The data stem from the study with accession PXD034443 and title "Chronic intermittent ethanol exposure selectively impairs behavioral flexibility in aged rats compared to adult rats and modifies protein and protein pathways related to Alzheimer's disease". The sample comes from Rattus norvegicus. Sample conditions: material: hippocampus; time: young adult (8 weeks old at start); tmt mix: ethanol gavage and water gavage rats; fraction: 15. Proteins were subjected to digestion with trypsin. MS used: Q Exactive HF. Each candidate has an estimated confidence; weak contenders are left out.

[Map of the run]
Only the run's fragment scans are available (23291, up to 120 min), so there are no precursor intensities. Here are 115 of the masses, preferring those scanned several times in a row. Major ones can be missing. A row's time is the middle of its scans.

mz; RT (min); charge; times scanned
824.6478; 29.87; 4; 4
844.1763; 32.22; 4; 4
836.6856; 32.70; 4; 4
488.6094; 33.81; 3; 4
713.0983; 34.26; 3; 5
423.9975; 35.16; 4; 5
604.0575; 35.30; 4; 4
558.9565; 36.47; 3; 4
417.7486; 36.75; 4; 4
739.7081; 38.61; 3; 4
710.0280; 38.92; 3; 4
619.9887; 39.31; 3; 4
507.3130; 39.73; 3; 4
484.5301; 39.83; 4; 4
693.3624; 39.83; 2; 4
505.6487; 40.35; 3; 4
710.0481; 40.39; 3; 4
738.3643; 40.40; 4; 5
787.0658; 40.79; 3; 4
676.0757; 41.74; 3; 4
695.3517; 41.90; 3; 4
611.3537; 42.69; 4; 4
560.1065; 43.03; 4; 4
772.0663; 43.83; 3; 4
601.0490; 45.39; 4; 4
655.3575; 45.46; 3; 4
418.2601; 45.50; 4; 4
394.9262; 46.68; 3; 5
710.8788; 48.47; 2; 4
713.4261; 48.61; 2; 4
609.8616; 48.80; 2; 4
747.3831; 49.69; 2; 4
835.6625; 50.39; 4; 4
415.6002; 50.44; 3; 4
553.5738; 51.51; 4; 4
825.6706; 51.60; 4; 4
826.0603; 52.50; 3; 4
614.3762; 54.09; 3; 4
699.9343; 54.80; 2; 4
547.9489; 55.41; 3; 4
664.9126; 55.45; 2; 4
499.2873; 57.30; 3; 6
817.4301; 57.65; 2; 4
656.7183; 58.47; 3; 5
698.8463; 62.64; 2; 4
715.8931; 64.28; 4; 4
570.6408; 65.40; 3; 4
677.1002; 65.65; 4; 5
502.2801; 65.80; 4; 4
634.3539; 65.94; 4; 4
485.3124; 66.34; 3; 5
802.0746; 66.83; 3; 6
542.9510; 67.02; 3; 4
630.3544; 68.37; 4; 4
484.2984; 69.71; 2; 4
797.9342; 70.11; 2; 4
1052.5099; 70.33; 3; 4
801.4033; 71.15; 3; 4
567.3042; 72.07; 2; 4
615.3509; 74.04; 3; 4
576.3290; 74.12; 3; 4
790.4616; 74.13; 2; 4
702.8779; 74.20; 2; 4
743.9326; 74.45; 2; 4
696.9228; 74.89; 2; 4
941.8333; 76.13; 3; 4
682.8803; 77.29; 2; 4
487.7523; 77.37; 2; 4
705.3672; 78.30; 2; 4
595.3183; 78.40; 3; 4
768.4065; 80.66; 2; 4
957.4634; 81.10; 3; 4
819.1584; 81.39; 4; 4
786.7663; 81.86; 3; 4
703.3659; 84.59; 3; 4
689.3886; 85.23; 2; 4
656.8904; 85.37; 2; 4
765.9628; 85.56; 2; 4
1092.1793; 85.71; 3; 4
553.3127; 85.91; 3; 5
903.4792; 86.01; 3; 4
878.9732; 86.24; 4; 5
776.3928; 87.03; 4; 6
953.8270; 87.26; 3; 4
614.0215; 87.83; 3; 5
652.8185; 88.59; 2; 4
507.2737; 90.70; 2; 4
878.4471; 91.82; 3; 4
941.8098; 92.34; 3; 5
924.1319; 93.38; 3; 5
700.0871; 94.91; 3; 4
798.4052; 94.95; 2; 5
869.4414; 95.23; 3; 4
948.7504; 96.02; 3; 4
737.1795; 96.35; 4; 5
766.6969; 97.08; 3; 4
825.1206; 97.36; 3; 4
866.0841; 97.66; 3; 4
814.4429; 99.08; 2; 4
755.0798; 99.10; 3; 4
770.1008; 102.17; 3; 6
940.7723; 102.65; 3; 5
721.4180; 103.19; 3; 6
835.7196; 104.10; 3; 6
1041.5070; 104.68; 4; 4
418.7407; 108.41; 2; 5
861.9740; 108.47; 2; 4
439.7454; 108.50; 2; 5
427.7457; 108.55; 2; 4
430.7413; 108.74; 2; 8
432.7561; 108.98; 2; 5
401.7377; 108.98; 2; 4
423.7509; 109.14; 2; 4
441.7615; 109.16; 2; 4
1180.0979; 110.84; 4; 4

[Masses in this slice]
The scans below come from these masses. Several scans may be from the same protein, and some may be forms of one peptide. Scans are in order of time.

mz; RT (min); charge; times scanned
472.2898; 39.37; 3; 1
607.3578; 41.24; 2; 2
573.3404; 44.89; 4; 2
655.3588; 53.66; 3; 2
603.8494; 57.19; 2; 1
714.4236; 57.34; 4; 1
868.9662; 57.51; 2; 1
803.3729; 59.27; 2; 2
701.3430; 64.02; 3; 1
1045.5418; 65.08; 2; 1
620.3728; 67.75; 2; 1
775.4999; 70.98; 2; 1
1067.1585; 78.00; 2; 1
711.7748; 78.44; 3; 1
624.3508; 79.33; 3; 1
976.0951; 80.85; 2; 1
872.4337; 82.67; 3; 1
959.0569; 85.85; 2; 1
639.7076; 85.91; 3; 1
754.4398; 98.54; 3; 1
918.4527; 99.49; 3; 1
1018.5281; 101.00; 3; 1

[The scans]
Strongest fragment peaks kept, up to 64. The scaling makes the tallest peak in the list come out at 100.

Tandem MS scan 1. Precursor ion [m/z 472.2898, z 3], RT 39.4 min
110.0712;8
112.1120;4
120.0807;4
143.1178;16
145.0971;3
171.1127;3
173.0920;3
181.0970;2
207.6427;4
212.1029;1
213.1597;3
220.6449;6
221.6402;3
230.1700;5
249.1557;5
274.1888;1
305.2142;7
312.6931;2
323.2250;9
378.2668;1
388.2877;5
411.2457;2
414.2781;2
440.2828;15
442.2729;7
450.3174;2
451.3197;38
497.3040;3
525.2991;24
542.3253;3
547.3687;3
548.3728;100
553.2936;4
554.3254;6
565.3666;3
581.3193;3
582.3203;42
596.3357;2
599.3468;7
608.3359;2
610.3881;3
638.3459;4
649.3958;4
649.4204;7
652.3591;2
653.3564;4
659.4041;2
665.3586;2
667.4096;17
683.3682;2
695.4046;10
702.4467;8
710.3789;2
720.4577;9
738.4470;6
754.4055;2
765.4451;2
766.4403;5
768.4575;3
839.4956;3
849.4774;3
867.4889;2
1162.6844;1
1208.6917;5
Peptide candidates: {"[+304.2071]-GYGIATPK[+304.2071]": "almost certain, 99%"}
Fragment ions:
mz,ion
451.32,y1+
548.37,y2+
649.42,y3+
720.46,y4+
525.30,b2+
582.32,b3+
695.40,b4+
766.44,b5+
867.49,b6+
702.45,y4-H2O+
849.48,b6-H2O+
497.30,a2+
554.33,a3+
667.41,a4+
738.45,a5+
839.50,a6+
143.12,int(GI-CO)
145.10,int(AT-CO)
171.11,int(GI)
173.09,int(AT)
305.21,whole tag

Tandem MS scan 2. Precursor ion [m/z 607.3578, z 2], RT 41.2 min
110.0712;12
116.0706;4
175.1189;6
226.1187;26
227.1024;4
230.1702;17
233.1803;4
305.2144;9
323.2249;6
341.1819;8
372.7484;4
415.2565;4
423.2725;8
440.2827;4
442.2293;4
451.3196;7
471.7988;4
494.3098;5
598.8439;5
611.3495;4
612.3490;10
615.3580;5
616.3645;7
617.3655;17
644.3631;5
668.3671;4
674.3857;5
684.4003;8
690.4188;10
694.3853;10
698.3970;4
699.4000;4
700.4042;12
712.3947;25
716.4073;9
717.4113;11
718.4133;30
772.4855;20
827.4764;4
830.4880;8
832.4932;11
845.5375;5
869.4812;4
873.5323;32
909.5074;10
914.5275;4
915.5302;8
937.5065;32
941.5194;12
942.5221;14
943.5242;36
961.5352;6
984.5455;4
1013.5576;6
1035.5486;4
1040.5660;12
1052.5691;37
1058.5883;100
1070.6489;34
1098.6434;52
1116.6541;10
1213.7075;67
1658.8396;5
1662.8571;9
Peptide candidates: unknown

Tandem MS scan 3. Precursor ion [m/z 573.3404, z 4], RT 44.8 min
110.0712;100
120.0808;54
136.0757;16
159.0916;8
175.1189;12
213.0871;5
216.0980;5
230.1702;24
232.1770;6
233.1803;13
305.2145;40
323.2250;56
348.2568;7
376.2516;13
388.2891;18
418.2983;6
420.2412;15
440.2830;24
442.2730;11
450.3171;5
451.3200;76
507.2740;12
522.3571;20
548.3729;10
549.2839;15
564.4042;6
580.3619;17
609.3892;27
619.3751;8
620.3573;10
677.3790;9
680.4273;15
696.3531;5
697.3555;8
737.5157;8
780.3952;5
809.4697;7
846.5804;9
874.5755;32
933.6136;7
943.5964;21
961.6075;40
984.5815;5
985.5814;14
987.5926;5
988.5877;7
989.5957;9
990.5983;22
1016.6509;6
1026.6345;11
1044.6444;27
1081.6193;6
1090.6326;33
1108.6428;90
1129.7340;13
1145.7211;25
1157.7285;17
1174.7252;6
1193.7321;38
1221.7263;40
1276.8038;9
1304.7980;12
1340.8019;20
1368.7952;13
Peptide candidates: {"[+304.2071]-K[+304.2071]HSM[+15.9949]LFIEASAK[+304.2071]": "almost certain, 99%"}
Fragment ions:
mz,ion
451.32,y1+
522.36,y2+
609.39,y3+
680.43,y4+
809.47,y5+
737.52,b1+
874.58,b2+
961.61,b3+
1108.64,b4+
1221.73,b5+
1368.80,b6+
943.60,b3-H2O+
1044.64,b4-CH4SO+
1090.63,b4-H2O+
1157.73,b5-CH4SO+
1304.80,b6-CH4SO+
846.58,a2+
933.61,a3+
1193.73,a5+
1340.80,a6+
110.07,immonium H
120.08,immonium F
305.21,whole tag

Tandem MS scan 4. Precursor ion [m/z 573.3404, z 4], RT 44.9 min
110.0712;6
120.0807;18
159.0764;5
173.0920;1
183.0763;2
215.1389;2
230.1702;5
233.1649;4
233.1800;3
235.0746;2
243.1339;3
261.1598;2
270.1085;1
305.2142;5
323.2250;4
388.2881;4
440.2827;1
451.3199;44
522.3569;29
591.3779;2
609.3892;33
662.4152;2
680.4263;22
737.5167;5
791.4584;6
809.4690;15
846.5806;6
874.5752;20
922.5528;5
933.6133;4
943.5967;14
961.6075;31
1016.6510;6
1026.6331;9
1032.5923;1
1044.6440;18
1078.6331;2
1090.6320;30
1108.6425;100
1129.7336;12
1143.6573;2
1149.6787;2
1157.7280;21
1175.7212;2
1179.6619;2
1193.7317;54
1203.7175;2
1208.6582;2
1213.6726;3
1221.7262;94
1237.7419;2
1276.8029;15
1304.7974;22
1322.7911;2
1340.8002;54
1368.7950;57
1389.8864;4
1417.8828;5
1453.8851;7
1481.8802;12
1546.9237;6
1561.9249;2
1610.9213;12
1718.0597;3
The same precursor as scan 3 and at about the same time. Shared peaks include scan 3's b4+, b5+, b6+, y1+, y2+, y3+, y4+ and y5+.
Peptide candidates: {"[+304.2071]-K[+304.2071]HSM[+15.9949]LFIEASAK[+304.2071]": "almost certain, 99%"}
Fragment ions:
mz,ion
451.32,y1+
522.36,y2+
609.39,y3+
680.43,y4+
809.47,y5+
922.55,y6+
737.52,b1+
874.58,b2+
961.61,b3+
1108.64,b4+
1221.73,b5+
1368.80,b6+
1481.88,b7+
1610.92,b8+
591.38,y3-H2O+
662.42,y4-H2O+
791.46,y5-H2O+
943.60,b3-H2O+
1044.64,b4-CH4SO+
1090.63,b4-H2O+
1157.73,b5-CH4SO+
1203.72,b5-H2O+
1304.80,b6-CH4SO+
1417.88,b7-CH4SO+
1546.92,b8-CH4SO+
846.58,a2+
933.61,a3+
1193.73,a5+
1340.80,a6+
1453.89,a7+
159.08,int(AS)
215.14,int(IE-CO)
233.16,int(LF-CO)
235.07,int(SM[+15.9949])
243.13,int(IE)
261.16,int(LF)
110.07,immonium H
120.08,immonium F
305.21,whole tag

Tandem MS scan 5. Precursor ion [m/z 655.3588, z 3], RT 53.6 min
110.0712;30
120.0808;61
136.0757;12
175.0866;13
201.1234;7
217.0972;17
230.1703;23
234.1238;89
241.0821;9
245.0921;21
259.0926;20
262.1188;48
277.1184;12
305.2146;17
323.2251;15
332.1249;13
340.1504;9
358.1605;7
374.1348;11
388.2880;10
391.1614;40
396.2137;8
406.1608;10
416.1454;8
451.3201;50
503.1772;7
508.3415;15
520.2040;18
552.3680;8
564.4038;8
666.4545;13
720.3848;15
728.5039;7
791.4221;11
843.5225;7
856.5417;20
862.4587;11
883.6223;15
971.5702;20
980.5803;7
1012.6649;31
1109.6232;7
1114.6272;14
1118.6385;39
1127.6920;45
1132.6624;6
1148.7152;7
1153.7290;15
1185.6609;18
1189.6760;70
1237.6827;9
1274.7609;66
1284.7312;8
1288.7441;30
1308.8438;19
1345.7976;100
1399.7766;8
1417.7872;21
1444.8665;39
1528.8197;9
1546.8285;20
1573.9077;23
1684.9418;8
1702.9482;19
Peptide candidates: {"NFEEVAFDEK[+304.2071]K[+304.2071]": "almost certain, 99%"}
Fragment ions:
mz,ion
451.32,y1+
883.62,y2+
1012.66,y3+
1127.69,y4+
1274.76,y5+
1345.80,y6+
1444.87,y7+
1573.91,y8+
1702.95,y9+
262.12,b2+
391.16,b3+
520.20,b4+
1684.94,y9-H2O+
245.09,b2-NH3+
374.13,b3-NH3+
503.18,b4-NH3+
234.12,a2+
241.08,int(EE-H2O)
259.09,int(EE)
277.12,int(FE)
340.15,int(EEV-H2O)
358.16,int(EEV)
406.16,int(FEE)
120.08,immonium F
305.21,whole tag

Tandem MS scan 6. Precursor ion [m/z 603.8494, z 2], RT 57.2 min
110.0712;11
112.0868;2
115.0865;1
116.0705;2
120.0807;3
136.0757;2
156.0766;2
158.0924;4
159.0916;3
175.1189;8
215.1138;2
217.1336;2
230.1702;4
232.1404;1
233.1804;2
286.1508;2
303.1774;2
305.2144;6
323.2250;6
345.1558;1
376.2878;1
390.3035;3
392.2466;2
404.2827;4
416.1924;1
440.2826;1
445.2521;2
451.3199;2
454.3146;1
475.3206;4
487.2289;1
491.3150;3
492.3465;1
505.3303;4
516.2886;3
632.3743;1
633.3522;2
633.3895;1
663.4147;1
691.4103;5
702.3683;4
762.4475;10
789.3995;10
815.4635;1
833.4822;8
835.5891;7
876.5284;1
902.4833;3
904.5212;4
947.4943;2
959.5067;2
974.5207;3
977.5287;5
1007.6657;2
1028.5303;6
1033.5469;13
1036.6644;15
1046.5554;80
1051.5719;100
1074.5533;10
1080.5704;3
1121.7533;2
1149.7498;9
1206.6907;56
Peptide candidates: {"[+304.2071]-LSWAAAAGR": "almost certain, 99%"}
Fragment ions:
mz,ion
175.12,y1+
232.14,y2+
303.18,y3+
445.25,y5+
516.29,y6+
702.37,y7+
789.40,y8+
505.33,b2+
691.41,b3+
762.45,b4+
833.48,b5+
904.52,b6+
158.09,y1-NH3+
215.11,y2-NH3+
286.15,y3-NH3+
390.30,a1+
663.41,a3+
876.53,a6+
1206.69,precursor+
112.09,immonium R-NH3
159.09,immonium W
305.21,whole tag

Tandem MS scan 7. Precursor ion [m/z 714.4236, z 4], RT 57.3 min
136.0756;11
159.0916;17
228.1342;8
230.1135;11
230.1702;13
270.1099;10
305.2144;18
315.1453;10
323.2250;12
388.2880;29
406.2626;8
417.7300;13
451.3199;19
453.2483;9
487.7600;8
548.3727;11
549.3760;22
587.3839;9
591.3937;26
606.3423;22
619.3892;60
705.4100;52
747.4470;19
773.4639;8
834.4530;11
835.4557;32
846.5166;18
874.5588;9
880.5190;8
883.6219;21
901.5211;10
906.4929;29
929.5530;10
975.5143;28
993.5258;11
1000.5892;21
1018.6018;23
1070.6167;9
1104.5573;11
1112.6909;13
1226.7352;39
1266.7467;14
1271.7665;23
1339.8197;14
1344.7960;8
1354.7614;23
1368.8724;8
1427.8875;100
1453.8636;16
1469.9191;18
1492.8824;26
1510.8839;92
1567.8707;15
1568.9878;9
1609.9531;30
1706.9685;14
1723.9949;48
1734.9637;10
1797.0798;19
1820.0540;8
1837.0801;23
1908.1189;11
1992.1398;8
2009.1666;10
Peptide candidates: {"K[+304.2071]WQVTAINVGNINNDK[+304.2071]K[+304.2071]": "highly likely, 85%", "[+304.2071]-KWQVTAINVGNINNDK[+304.2071]K[+304.2071]": "less likely, 15%"}
These differ only in where the modification sits.
Fragment ions (top candidate):
mz,ion
451.32,y1+
883.62,y2+
1112.69,y4+
1226.74,y5+
1339.82,y6+
1453.86,y7+
1510.88,y8+
1609.95,y9+
1723.99,y10+
1837.08,y11+
1908.12,y12+
2009.17,y13+
619.39,b2+
747.45,b3+
846.52,b4+
1018.60,b6+
1344.80,b9+
1492.88,y8-H2O+
1706.97,y10-NH3+
1820.05,y11-NH3+
1992.14,y13-NH3+
929.55,b5-H2O+
1000.59,b6-H2O+
591.39,a2+
228.13,int(QV)
315.15,int(WQ)
159.09,immonium W
305.21,whole tag

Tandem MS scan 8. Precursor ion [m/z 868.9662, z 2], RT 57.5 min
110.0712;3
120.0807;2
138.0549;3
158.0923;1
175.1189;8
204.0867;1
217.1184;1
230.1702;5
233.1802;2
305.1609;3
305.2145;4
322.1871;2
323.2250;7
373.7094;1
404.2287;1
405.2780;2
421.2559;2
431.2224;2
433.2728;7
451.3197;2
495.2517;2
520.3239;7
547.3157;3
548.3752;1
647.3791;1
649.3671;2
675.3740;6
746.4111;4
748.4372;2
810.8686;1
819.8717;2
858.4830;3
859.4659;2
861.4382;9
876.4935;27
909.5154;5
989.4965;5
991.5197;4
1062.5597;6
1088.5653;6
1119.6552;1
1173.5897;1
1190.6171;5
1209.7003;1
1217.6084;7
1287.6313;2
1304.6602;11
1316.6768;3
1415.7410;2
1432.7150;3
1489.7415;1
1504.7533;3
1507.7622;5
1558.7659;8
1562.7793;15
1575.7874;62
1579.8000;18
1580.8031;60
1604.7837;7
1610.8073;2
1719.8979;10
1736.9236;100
Peptide candidates: {"[+304.2071]-QNQADQVEVVFR": "almost certain, 99%"}
Fragment ions:
mz,ion
175.12,y1+
322.19,y2+
421.26,y3+
520.32,y4+
649.37,y5+
748.44,y6+
876.49,y7+
991.52,y8+
1062.56,y9+
1190.62,y10+
1304.66,y11+
433.27,b1+
547.32,b2+
675.37,b3+
746.41,b4+
861.44,b5+
989.50,b6+
1088.57,b7+
1217.61,b8+
1316.68,b9+
1415.74,b10+
158.09,y1-NH3+
305.16,y2-NH3+
404.23,y3-NH3+
858.48,y7-H2O+
859.47,y7-NH3+
1173.59,y10-NH3+
1287.63,y11-NH3+
405.28,a1+
647.38,a3+
1736.92,precursor+
120.08,immonium F
305.21,whole tag

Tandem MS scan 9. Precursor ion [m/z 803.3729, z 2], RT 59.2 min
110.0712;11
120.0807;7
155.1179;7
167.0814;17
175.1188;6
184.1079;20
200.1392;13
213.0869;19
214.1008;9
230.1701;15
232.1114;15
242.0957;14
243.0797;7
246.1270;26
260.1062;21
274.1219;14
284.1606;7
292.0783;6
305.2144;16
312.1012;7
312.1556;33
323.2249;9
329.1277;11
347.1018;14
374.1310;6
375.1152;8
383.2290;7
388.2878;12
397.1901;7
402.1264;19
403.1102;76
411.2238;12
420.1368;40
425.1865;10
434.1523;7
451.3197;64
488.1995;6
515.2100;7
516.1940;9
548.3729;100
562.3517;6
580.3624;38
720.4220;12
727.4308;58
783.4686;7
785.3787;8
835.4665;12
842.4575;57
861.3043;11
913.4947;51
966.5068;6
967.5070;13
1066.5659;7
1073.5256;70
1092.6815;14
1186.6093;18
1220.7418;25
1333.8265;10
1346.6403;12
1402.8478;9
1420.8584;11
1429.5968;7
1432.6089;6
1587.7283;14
Peptide candidates: {"QMC[+57.0215]IC[+57.0215]ADFEK[+304.2071]": "almost certain, 99%"}
Fragment ions:
mz,ion
451.32,y1+
580.36,y2+
727.43,y3+
842.46,y4+
913.49,y5+
1073.53,y6+
1186.61,y7+
1346.64,y8+
260.11,b2+
420.14,b3+
562.35,y2-H2O+
242.10,b2-H2O+
243.08,b2-NH3+
402.13,b3-H2O+
403.11,b3-NH3+
515.21,b4-H2O+
516.19,b4-NH3+
861.30,b7-H2O+
232.11,a2+
246.13,int(C[+57.0215]I-CO)
274.12,int(C[+57.0215]I)
292.08,int(MC[+57.0215])
347.10,int(C[+57.0215]AD)
434.15,int(C[+57.0215]IC[+57.0215])
120.08,immonium F
305.21,whole tag

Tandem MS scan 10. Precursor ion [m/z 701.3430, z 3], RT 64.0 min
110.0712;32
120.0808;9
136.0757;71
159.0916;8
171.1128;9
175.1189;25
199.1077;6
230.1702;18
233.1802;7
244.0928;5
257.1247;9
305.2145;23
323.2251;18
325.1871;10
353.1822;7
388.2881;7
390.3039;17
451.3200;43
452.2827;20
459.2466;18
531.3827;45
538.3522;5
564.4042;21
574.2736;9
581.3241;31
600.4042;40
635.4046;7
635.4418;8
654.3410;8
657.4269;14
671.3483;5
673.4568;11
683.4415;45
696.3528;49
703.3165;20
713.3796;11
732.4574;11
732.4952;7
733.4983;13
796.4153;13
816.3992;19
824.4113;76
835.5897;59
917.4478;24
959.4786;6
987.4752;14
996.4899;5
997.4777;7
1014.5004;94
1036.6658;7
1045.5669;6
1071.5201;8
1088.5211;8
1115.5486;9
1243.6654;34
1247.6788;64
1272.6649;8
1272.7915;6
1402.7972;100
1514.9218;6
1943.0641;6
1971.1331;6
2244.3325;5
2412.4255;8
Peptide candidates: {"[+304.2071]-FEDQYTPTIEDFHR": "almost certain, 99%"}
Fragment ions:
mz,ion
175.12,y1+
459.25,y3+
574.27,y4+
703.32,y5+
816.40,y6+
917.45,y7+
1014.50,y8+
1115.55,y9+
452.28,b1+
581.32,b2+
696.35,b3+
824.41,b4+
987.48,b5+
1088.52,b6+
996.49,y8-H2O+
997.48,y8-NH3+
796.42,a4+
959.48,a5+
171.11,int(TP-CO)
199.11,int(TP)
244.09,int(DQ)
110.07,immonium H
120.08,immonium F
136.08,immonium Y
305.21,whole tag

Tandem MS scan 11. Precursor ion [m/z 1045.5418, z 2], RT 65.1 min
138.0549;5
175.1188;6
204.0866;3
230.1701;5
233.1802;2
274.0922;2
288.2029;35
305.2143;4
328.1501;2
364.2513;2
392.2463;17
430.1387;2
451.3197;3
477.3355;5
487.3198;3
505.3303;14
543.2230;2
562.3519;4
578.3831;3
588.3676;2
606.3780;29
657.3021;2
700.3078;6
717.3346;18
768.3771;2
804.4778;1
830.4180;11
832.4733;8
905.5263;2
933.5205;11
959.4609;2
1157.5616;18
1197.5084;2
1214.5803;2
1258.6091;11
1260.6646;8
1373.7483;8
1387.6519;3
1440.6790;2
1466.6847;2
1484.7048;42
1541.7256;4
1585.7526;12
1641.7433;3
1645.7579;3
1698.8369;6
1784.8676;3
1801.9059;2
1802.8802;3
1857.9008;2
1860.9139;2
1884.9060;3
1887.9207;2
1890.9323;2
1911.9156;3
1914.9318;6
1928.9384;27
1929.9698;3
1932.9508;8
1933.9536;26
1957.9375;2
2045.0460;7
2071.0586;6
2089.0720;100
Peptide candidates: {"[+304.2071]-SITPETPTEIPC[+57.0215]GDIR": "almost certain, 99%"}
Fragment ions:
mz,ion
175.12,y1+
288.20,y2+
717.33,y6+
830.42,y7+
959.46,y8+
1157.56,y10+
1258.61,y11+
1387.65,y12+
1484.70,y13+
1585.75,y14+
1698.84,y15+
392.25,b1+
505.33,b2+
606.38,b3+
832.47,b5+
933.52,b6+
1260.66,b9+
1373.75,b10+
1802.88,b14+
700.31,y6-NH3+
1466.68,y13-H2O+
487.32,b2-H2O+
588.37,b3-H2O+
1784.87,b14-H2O+
364.25,a1+
477.34,a2+
578.38,a3+
804.48,a5+
905.53,a6+
328.15,int(TPE)
430.14,int(PC[+57.0215]GD)
543.22,int(PC[+57.0215]GDI)
305.21,whole tag

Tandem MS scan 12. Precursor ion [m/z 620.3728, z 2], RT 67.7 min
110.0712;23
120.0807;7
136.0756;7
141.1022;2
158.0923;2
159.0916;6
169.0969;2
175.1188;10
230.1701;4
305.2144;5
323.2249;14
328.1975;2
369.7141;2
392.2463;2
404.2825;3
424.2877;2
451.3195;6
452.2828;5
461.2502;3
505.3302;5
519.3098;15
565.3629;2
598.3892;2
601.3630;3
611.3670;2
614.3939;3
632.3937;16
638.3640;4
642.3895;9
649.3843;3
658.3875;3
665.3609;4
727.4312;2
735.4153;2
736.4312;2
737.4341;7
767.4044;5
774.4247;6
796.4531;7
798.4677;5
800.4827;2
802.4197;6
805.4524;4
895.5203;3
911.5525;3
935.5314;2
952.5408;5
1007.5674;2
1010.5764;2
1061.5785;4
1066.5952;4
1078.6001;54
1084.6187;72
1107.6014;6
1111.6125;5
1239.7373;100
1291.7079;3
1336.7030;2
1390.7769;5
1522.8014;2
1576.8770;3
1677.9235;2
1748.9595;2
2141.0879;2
Peptide candidates: {"[+304.2071]-SISGFVGLR": "highly likely, 90%"}
Fragment ions:
mz,ion
175.12,y1+
735.42,y7+
392.25,b1+
505.33,b2+
649.38,b4+
796.45,b5+
895.52,b6+
952.54,b7+
158.09,y1-NH3+
328.20,y3-NH3+
611.37,precursor-H2O++
1239.74,precursor+
120.08,immonium F
305.21,whole tag
Likely interfering peptide: [+304.2071]-M[+15.9949]VNHFIAEFK[+304.2071] (3+, m/z 620.68): y1+ 451.32, y2+ 598.39, b3+ 665.36, y3+ 727.43, y4+ 798.47, b4+ 802.42, y5+ 911.55

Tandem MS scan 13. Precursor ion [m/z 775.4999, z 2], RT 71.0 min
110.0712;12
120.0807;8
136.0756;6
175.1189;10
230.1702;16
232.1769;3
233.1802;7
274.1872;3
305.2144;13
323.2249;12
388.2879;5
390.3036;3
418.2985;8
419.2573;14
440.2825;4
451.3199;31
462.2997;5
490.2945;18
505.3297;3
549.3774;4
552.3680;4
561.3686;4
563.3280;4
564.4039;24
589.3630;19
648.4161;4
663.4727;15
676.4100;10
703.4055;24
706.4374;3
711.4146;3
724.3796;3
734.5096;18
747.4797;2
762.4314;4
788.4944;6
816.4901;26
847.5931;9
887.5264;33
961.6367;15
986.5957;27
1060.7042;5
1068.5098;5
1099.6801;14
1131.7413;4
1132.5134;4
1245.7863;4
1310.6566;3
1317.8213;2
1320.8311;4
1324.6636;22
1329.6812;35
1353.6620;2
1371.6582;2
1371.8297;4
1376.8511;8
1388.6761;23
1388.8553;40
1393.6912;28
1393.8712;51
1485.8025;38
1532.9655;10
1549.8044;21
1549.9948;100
Peptide candidates: {"[+304.2071]-NAVNLAVLK[+304.2071]": "almost certain, 99%"}
Fragment ions:
mz,ion
451.32,y1+
564.40,y2+
663.47,y3+
734.51,y4+
847.59,y5+
961.64,y6+
1060.70,y7+
1131.74,y8+
419.26,b1+
490.29,b2+
589.36,b3+
703.41,b4+
816.49,b5+
887.53,b6+
986.60,b7+
1099.68,b8+
462.30,a2+
561.37,a3+
788.49,a5+
1549.99,precursor+
305.21,whole tag

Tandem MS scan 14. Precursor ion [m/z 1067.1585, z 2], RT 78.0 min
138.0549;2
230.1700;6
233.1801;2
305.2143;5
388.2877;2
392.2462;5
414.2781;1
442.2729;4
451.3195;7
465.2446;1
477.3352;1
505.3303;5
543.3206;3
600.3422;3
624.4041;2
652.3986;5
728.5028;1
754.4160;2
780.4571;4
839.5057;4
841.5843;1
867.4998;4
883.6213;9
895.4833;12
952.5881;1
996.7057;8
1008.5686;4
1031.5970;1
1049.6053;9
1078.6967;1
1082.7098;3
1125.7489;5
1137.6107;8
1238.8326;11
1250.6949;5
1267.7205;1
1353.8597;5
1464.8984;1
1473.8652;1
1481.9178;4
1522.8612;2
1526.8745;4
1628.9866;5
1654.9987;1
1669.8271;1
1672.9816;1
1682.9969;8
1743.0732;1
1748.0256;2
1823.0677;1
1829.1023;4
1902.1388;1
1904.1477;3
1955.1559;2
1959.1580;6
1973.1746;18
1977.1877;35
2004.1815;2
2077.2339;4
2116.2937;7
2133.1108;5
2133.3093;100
Peptide candidates: {"[+304.2071]-SLFQDLELK[+304.2071]K[+304.2071]": "almost certain, 99%"}
Fragment ions:
mz,ion
451.32,y1+
883.62,y2+
996.71,y3+
1125.75,y4+
1238.83,y5+
1353.86,y6+
1481.92,y7+
1628.99,y8+
392.25,b1+
505.33,b2+
652.40,b3+
780.46,b4+
895.48,b5+
1008.57,b6+
1137.61,b7+
1250.69,b8+
1683.00,b9+
1464.90,y7-NH3+
477.34,a2+
624.40,a3+
1655.00,a9+
2133.31,precursor+
305.21,whole tag

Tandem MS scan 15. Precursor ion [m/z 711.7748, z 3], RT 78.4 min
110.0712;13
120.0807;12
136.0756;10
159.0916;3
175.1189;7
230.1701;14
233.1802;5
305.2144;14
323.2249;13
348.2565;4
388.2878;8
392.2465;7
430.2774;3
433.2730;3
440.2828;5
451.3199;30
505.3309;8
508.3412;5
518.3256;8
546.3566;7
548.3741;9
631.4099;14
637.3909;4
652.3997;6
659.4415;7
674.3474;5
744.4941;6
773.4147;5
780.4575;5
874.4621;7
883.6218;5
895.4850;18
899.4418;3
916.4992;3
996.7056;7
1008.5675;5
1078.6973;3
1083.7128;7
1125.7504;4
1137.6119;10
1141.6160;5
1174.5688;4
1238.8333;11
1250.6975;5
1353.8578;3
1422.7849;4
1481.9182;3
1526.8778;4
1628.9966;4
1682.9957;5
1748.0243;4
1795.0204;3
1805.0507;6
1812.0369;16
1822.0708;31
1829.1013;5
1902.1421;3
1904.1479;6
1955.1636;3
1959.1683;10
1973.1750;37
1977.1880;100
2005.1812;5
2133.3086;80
Same neutral mass as scan 14, in a different charge state and at about the same time. The peaks in common include scan 14's y1+, y2+, y3+, y4+, y5+, y6+, y7+ and y8+.
Peptide candidates: {"[+304.2071]-SLFQDLELK[+304.2071]K[+304.2071]": "almost certain, 99%"}
Fragment ions:
mz,ion
451.32,y1+
883.62,y2+
996.71,y3+
1125.75,y4+
1238.83,y5+
1353.86,y6+
1481.92,y7+
1629.00,y8+
392.25,b1+
505.33,b2+
652.40,b3+
780.46,b4+
895.49,b5+
1008.57,b6+
1137.61,b7+
1250.70,b8+
1683.00,b9+
2133.31,precursor+
120.08,immonium F
305.21,whole tag

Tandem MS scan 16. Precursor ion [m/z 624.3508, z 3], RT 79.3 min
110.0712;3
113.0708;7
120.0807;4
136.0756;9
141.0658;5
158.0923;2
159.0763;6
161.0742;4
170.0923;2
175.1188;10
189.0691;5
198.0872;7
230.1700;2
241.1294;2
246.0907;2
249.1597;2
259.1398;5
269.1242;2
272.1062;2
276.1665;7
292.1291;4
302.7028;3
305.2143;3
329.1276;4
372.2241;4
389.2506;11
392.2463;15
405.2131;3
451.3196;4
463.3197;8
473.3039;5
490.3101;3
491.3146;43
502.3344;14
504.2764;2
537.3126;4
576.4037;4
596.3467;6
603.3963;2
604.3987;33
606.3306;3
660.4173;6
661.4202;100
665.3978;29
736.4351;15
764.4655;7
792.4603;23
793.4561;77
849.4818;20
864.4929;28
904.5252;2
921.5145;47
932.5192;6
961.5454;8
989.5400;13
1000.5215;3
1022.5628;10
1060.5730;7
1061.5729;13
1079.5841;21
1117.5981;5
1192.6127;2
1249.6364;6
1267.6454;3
Peptide candidates: {"[+304.2071]-SVIGMGTGAGAYILTR": "almost certain, 99%"}
Fragment ions:
mz,ion
175.12,y1+
276.17,y2+
389.25,y3+
502.33,y4+
665.40,y5+
736.44,y6+
793.46,y7+
864.49,y8+
921.51,y9+
1022.56,y10+
1079.58,y11+
1267.65,y13+
392.25,b1+
491.31,b2+
604.40,b3+
661.42,b4+
792.46,b5+
849.48,b6+
158.09,y1-NH3+
259.14,y2-NH3+
372.22,y3-NH3+
1061.57,y11-H2O+
1192.61,y12-H2O+
1249.64,y13-H2O+
473.30,b2-H2O+
932.52,b7-H2O+
989.54,b8-H2O+
1060.57,b9-H2O+
1117.60,b10-H2O+
463.32,a2+
576.40,a3+
764.47,a5+
141.07,int(GT-H2O)
159.08,int(GT)
161.07,int(GM-CO)
189.07,int(GM)
246.09,int(GMG)
292.13,int(GAY)
405.21,int(GAYI)
136.08,immonium Y
305.21,whole tag

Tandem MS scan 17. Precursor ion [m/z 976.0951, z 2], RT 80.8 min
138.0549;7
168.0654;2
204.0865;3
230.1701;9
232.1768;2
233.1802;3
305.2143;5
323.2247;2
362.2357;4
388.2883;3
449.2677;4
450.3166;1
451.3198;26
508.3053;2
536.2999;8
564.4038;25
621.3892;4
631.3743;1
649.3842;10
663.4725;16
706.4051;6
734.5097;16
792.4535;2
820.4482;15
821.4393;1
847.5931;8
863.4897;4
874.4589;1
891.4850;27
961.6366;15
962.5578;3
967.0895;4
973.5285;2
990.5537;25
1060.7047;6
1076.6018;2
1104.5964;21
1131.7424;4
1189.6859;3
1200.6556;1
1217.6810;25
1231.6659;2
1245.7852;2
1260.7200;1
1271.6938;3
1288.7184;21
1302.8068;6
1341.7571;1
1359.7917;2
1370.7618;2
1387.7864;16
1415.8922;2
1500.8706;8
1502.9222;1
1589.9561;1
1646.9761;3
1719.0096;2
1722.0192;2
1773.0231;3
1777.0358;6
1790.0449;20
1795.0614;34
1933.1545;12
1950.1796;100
Against scan 13, this peptide measures about 401.19 Da heavier. Shared peaks include that scan's y1+, y2+, y3+, y4+, y5+, y6+, y7+ and y8+. Shifted by that mass: scan 13's b1+ to 820.45 (b6+ here), b2+ to 891.49 (b7+ here), b3+ to 990.55 (b8+ here), b4+ to 1104.60 (b9+ here), b5+ to 1217.68 (b10+ here).
Peptide candidates: {"[+304.2071]-GSSLGNAVNLAVLK[+304.2071]": "almost certain, 99%"}
Fragment ions:
mz,ion
451.32,y1+
564.40,y2+
663.47,y3+
734.51,y4+
847.59,y5+
961.64,y6+
1060.70,y7+
1131.74,y8+
1245.79,y9+
1302.81,y10+
1415.89,y11+
1502.92,y12+
1589.96,y13+
362.24,b1+
449.27,b2+
536.30,b3+
649.38,b4+
706.41,b5+
820.45,b6+
891.49,b7+
990.55,b8+
1104.60,b9+
1217.68,b10+
1288.72,b11+
1387.79,b12+
1500.87,b13+
631.37,b4-H2O+
874.46,b7-NH3+
973.53,b8-NH3+
1200.66,b10-NH3+
1271.69,b11-NH3+
1370.76,b12-NH3+
508.31,a3+
621.39,a4+
792.45,a6+
863.49,a7+
962.56,a8+
1076.60,a9+
1189.69,a10+
1260.72,a11+
1359.79,a12+
967.09,precursor-H2O++
305.21,whole tag

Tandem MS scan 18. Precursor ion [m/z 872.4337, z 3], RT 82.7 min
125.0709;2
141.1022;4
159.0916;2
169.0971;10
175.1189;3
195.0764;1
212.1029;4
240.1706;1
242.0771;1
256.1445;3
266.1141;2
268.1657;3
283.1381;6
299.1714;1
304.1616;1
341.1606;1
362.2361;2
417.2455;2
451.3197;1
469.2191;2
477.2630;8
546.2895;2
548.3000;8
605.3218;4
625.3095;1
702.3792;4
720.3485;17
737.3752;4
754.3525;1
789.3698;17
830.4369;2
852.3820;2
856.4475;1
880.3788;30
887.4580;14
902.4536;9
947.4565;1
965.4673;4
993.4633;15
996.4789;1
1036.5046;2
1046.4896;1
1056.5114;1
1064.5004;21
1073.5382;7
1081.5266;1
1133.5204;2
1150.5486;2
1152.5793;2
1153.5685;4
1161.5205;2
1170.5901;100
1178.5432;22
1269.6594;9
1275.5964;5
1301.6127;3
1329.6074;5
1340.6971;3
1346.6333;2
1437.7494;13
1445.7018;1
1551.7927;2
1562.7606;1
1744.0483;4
Peptide candidates: {"[+304.2071]-GN[+0.9840]AGDC[+57.0215]LANPAVPWGQGVEIER": "almost certain, 99%"}
Fragment ions:
mz,ion
175.12,y1+
304.16,y2+
417.25,y3+
546.29,y4+
702.38,y6+
830.44,y7+
887.46,y8+
1073.54,y9+
1170.59,y10+
1269.66,y11+
1340.70,y12+
1437.75,y13+
1551.79,y14+
362.24,b1+
477.26,b2+
548.30,b3+
605.32,b4+
720.35,b5+
880.38,b6+
993.46,b7+
1064.50,b8+
1178.54,b9+
1275.60,b10+
1346.63,b11+
1445.70,b12+
1056.51,y9-NH3+
1152.58,y10-H2O+
1153.57,y10-NH3+
1046.49,b8-H2O+
1161.52,b9-NH3+
1329.61,b11-NH3+
852.38,a6+
965.47,a7+
1036.50,a8+
1150.55,a9+
141.10,int(PA-CO)
169.10,int(PA)
212.10,int(NP)
268.17,int(PAV)
283.14,int(ANP)
299.17,int(LAN)
341.16,int(PWG)
469.22,int(PWGQ)
625.31,int(PWGQGV)
159.09,immonium W

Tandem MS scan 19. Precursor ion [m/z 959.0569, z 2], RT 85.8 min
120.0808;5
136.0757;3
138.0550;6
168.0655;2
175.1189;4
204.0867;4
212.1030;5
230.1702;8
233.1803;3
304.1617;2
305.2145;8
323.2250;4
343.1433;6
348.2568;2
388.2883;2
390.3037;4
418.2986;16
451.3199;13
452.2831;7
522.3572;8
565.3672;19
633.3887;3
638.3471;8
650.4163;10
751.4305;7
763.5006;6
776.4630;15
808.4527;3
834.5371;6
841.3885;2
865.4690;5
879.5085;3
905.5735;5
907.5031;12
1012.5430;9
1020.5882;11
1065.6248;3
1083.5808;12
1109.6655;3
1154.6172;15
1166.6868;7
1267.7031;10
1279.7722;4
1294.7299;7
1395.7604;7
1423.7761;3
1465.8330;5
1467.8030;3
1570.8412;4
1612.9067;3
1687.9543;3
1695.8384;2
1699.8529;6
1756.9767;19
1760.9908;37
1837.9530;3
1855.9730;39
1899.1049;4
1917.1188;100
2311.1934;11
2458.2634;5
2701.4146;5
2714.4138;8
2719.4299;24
Peptide candidates: {"[+304.2071]-FGELGGFAAIQAK[+304.2071]": "almost certain, 99%"}
Fragment ions:
mz,ion
451.32,y1+
522.36,y2+
650.42,y3+
763.50,y4+
834.54,y5+
905.57,y6+
1109.67,y8+
1166.69,y9+
1279.77,y10+
1465.83,y12+
452.28,b1+
638.35,b3+
751.43,b4+
808.45,b5+
865.47,b6+
1012.54,b7+
1083.58,b8+
1154.62,b9+
1267.70,b10+
1395.76,b11+
633.39,y3-NH3+
1917.12,precursor+
120.08,immonium F
305.21,whole tag

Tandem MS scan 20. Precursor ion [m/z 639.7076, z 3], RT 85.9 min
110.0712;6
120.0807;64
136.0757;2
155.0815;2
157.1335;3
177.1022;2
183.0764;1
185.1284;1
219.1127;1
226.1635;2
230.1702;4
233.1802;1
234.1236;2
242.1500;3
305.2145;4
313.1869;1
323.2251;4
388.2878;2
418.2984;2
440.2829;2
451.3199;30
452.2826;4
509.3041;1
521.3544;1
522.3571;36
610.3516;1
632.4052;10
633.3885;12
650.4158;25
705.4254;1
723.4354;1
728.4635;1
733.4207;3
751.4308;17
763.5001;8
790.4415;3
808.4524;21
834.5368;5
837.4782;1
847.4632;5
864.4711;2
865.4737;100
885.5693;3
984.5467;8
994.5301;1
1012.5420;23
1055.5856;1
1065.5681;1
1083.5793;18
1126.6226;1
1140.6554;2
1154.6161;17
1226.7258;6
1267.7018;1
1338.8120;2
The same neutral mass as scan 19, at another charge and at about the same time. The peaks in common include that scan's b8+, b9+, b10+, y1+, y2+, y3+, y4+ and y5+.
Peptide candidates: {"[+304.2071]-FGELGGFAAIQAK[+304.2071]": "almost certain, 99%"}
Fragment ions:
mz,ion
451.32,y1+
226.16,y1++
522.36,y2+
650.42,y3+
763.50,y4+
834.54,y5+
733.42,y12++
452.28,b1+
509.30,b2+
751.43,b4+
808.45,b5+
865.47,b6+
1012.54,b7+
1083.58,b8+
1154.62,b9+
1267.70,b10+
632.41,y3-H2O+
633.39,y3-NH3+
790.44,b5-H2O+
847.46,b6-H2O+
994.53,b7-H2O+
1065.57,b8-H2O+
610.35,a3+
723.44,a4+
837.48,a6+
984.55,a7+
1055.59,a8+
1126.62,a9+
157.13,int(AI-CO)
185.13,int(AI)
219.11,int(FA)
242.15,int(IQ)
313.19,int(AIQ)
120.08,immonium F
305.21,whole tag

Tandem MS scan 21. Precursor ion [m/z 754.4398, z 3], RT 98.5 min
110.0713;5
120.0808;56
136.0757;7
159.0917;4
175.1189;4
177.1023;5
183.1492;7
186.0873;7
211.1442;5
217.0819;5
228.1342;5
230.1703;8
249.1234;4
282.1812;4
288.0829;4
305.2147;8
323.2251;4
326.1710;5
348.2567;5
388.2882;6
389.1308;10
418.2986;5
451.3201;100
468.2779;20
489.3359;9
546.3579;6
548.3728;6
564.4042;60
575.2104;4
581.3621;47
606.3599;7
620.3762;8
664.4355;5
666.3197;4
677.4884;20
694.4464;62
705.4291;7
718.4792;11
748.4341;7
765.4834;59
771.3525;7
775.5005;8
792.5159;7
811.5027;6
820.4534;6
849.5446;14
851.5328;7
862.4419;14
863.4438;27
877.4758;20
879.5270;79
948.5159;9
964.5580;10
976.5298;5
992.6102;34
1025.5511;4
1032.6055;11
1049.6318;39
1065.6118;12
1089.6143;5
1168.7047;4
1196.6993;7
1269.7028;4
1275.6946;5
Peptide candidates: {"[+304.2071]-YIIANLGFTDGDLLK[+304.2071]": "almost certain, 99%"}
Fragment ions:
mz,ion
451.32,y1+
564.40,y2+
677.49,y3+
792.52,y4+
849.54,y5+
964.56,y6+
1065.61,y7+
1269.70,y9+
468.28,b1+
581.36,b2+
694.45,b3+
765.48,b4+
879.53,b5+
992.61,b6+
1049.63,b7+
1196.70,b8+
1032.61,b7-NH3+
851.53,a5+
1168.70,a8+
748.43,precursor-H2O+++
186.09,int(AN)
217.08,int(TD)
228.13,int(NL)
249.12,int(FT)
288.08,int(DGD)
389.13,int(TDGD)
120.08,immonium F
136.08,immonium Y
305.21,whole tag

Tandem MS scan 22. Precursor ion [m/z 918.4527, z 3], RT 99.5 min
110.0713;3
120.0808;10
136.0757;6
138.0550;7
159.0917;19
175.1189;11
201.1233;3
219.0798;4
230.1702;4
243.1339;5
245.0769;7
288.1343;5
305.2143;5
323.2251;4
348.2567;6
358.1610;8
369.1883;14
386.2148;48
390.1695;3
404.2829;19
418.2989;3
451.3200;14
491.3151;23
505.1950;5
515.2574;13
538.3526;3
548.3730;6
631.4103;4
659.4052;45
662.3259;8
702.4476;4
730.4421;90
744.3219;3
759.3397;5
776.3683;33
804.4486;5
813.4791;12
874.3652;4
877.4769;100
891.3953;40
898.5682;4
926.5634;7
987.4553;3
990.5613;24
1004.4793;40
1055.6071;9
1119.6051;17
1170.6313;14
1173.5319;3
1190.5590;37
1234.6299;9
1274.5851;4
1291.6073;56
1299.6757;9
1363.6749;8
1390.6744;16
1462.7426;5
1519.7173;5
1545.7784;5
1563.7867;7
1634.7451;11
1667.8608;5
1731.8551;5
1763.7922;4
Peptide candidates: {"[+304.2071]-VSPAAM[+15.9949]LEDEVTWLDNFEPNR": "almost certain, 99%"}
Fragment ions:
mz,ion
175.12,y1+
386.21,y3+
515.26,y4+
662.33,y5+
776.37,y6+
891.40,y7+
1004.48,y8+
1190.56,y9+
1291.61,y10+
1390.67,y11+
1519.72,y12+
1634.75,y13+
1763.79,y14+
404.28,b1+
491.32,b2+
659.41,b4+
730.44,b5+
877.48,b6+
990.56,b7+
1119.61,b8+
1234.63,b9+
1363.67,b10+
1462.74,b11+
1563.79,b12+
369.19,y3-NH3+
759.34,y6-NH3+
874.37,y7-NH3+
987.46,y8-NH3+
1173.53,y9-NH3+
1274.59,y10-NH3+
813.48,b6-CH4SO+
926.56,b7-CH4SO+
1055.61,b8-CH4SO+
1170.63,b9-CH4SO+
1299.68,b10-CH4SO+
1545.78,b12-H2O+
1731.86,b13-H2O+
631.41,a4+
702.45,a5+
201.12,int(VT)
219.08,int(AM[+15.9949])
243.13,int(LE)
245.08,int(ED)
288.13,int(TW)
358.16,int(LED)
390.17,int(M[+15.9949]LE)
505.20,int(M[+15.9949]LED)
120.08,immonium F
159.09,immonium W
305.21,whole tag

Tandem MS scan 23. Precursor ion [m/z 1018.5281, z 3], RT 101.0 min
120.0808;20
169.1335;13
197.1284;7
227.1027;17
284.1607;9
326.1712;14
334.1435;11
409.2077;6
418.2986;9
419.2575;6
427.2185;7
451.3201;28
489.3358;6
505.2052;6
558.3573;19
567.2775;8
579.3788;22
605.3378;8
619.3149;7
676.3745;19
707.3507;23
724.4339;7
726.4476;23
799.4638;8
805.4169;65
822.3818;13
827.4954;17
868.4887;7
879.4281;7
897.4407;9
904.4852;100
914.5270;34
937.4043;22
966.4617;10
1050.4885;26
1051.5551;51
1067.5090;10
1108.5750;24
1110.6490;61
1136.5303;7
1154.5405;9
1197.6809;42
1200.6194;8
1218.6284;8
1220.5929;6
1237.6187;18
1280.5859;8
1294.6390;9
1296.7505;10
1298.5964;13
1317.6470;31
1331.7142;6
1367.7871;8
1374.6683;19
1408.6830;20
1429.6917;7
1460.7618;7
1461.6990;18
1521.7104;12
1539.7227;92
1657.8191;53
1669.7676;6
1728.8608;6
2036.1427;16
Peptide candidates: {"[+304.2071]-NWAEVFGEGNMFAVSPVSTFQK[+304.2071]": "almost certain, 99%"}
Fragment ions:
mz,ion
451.32,y1+
579.38,y2+
726.45,y3+
827.50,y4+
914.53,y5+
1110.65,y7+
1197.68,y8+
1296.75,y9+
1367.79,y10+
419.26,b1+
605.34,b2+
676.37,b3+
805.42,b4+
904.49,b5+
1051.56,b6+
1108.58,b7+
1237.62,b8+
1294.64,b9+
1408.68,b10+
1539.72,b11+
1220.59,b8-NH3+
1521.71,b11-H2O+
1669.77,b12-NH3+
169.13,int(PV-CO)
197.13,int(PV)
284.16,int(VSP)
120.08,immonium F

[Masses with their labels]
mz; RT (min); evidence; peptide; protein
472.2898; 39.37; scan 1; [+304.2071]-GYGIATPK[+304.2071]; Gria2 (or a close relative)
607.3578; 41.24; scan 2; no label; -
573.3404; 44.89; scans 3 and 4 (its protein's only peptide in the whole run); [+304.2071]-K[+304.2071]HSM[+15.9949]LFIEASAK[+304.2071]; Rab18 (rests on one peptide)
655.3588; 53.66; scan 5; NFEEVAFDEK[+304.2071]K[+304.2071]; P4hb
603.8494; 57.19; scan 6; [+304.2071]-LSWAAAAGR; Usp24
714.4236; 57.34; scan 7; K[+304.2071]WQVTAINVGNINNDK[+304.2071]K[+304.2071] (site uncertain); Gria2
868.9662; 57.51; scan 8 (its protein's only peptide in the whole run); [+304.2071]-QNQADQVEVVFR; Mrps30 (rests on one peptide)
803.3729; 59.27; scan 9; QMC[+57.0215]IC[+57.0215]ADFEK[+304.2071]; Dars1
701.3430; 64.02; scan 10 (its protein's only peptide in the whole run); [+304.2071]-FEDQYTPTIEDFHR; Rasd2 (rests on one peptide)
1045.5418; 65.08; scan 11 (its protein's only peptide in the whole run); [+304.2071]-SITPETPTEIPC[+57.0215]GDIR; Slc6a4 (rests on one peptide)
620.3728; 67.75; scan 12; [+304.2071]-SISGFVGLR; Usp24
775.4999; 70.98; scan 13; [+304.2071]-NAVNLAVLK[+304.2071]; Gria2 (or a close relative)
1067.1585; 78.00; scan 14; [+304.2071]-SLFQDLELK[+304.2071]K[+304.2071]; Gria2
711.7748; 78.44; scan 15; [+304.2071]-SLFQDLELK[+304.2071]K[+304.2071]; Gria2
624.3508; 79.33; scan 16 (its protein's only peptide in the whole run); [+304.2071]-SVIGMGTGAGAYILTR; Ndrg1 (rests on one peptide)
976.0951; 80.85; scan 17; [+304.2071]-GSSLGNAVNLAVLK[+304.2071]; Gria2 (or a close relative)
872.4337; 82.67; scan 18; [+304.2071]-GN[+0.9840]AGDC[+57.0215]LANPAVPWGQGVEIER; Gria2
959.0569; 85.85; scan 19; [+304.2071]-FGELGGFAAIQAK[+304.2071]; Usp24
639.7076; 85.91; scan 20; [+304.2071]-FGELGGFAAIQAK[+304.2071]; Usp24
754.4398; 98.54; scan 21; [+304.2071]-YIIANLGFTDGDLLK[+304.2071]; Gria2
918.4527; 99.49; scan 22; [+304.2071]-VSPAAM[+15.9949]LEDEVTWLDNFEPNR; Usp24
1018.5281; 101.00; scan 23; [+304.2071]-NWAEVFGEGNMFAVSPVSTFQK[+304.2071]; Usp24

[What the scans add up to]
- Scans 1, 7, 13, 14, 15, 17, 18 and 21: 7 peptides of Glutamate receptor 2 (Gria2, P19491). These scans cover residues 172-188, 194-203, 235-249, 325-346 and 752-773 of its 883 residues. 3 of the peptides could also come from a close relative.
- Scans 6, 12, 19, 20, 22 and 23: 5 peptides of ubiquitinyl hydrolase 1 (Usp24, A0A8I6A2B7). These scans cover residues 251-272, 285-297, 1354-1362, 1549-1569 and 1701-1709 of its 2637 residues.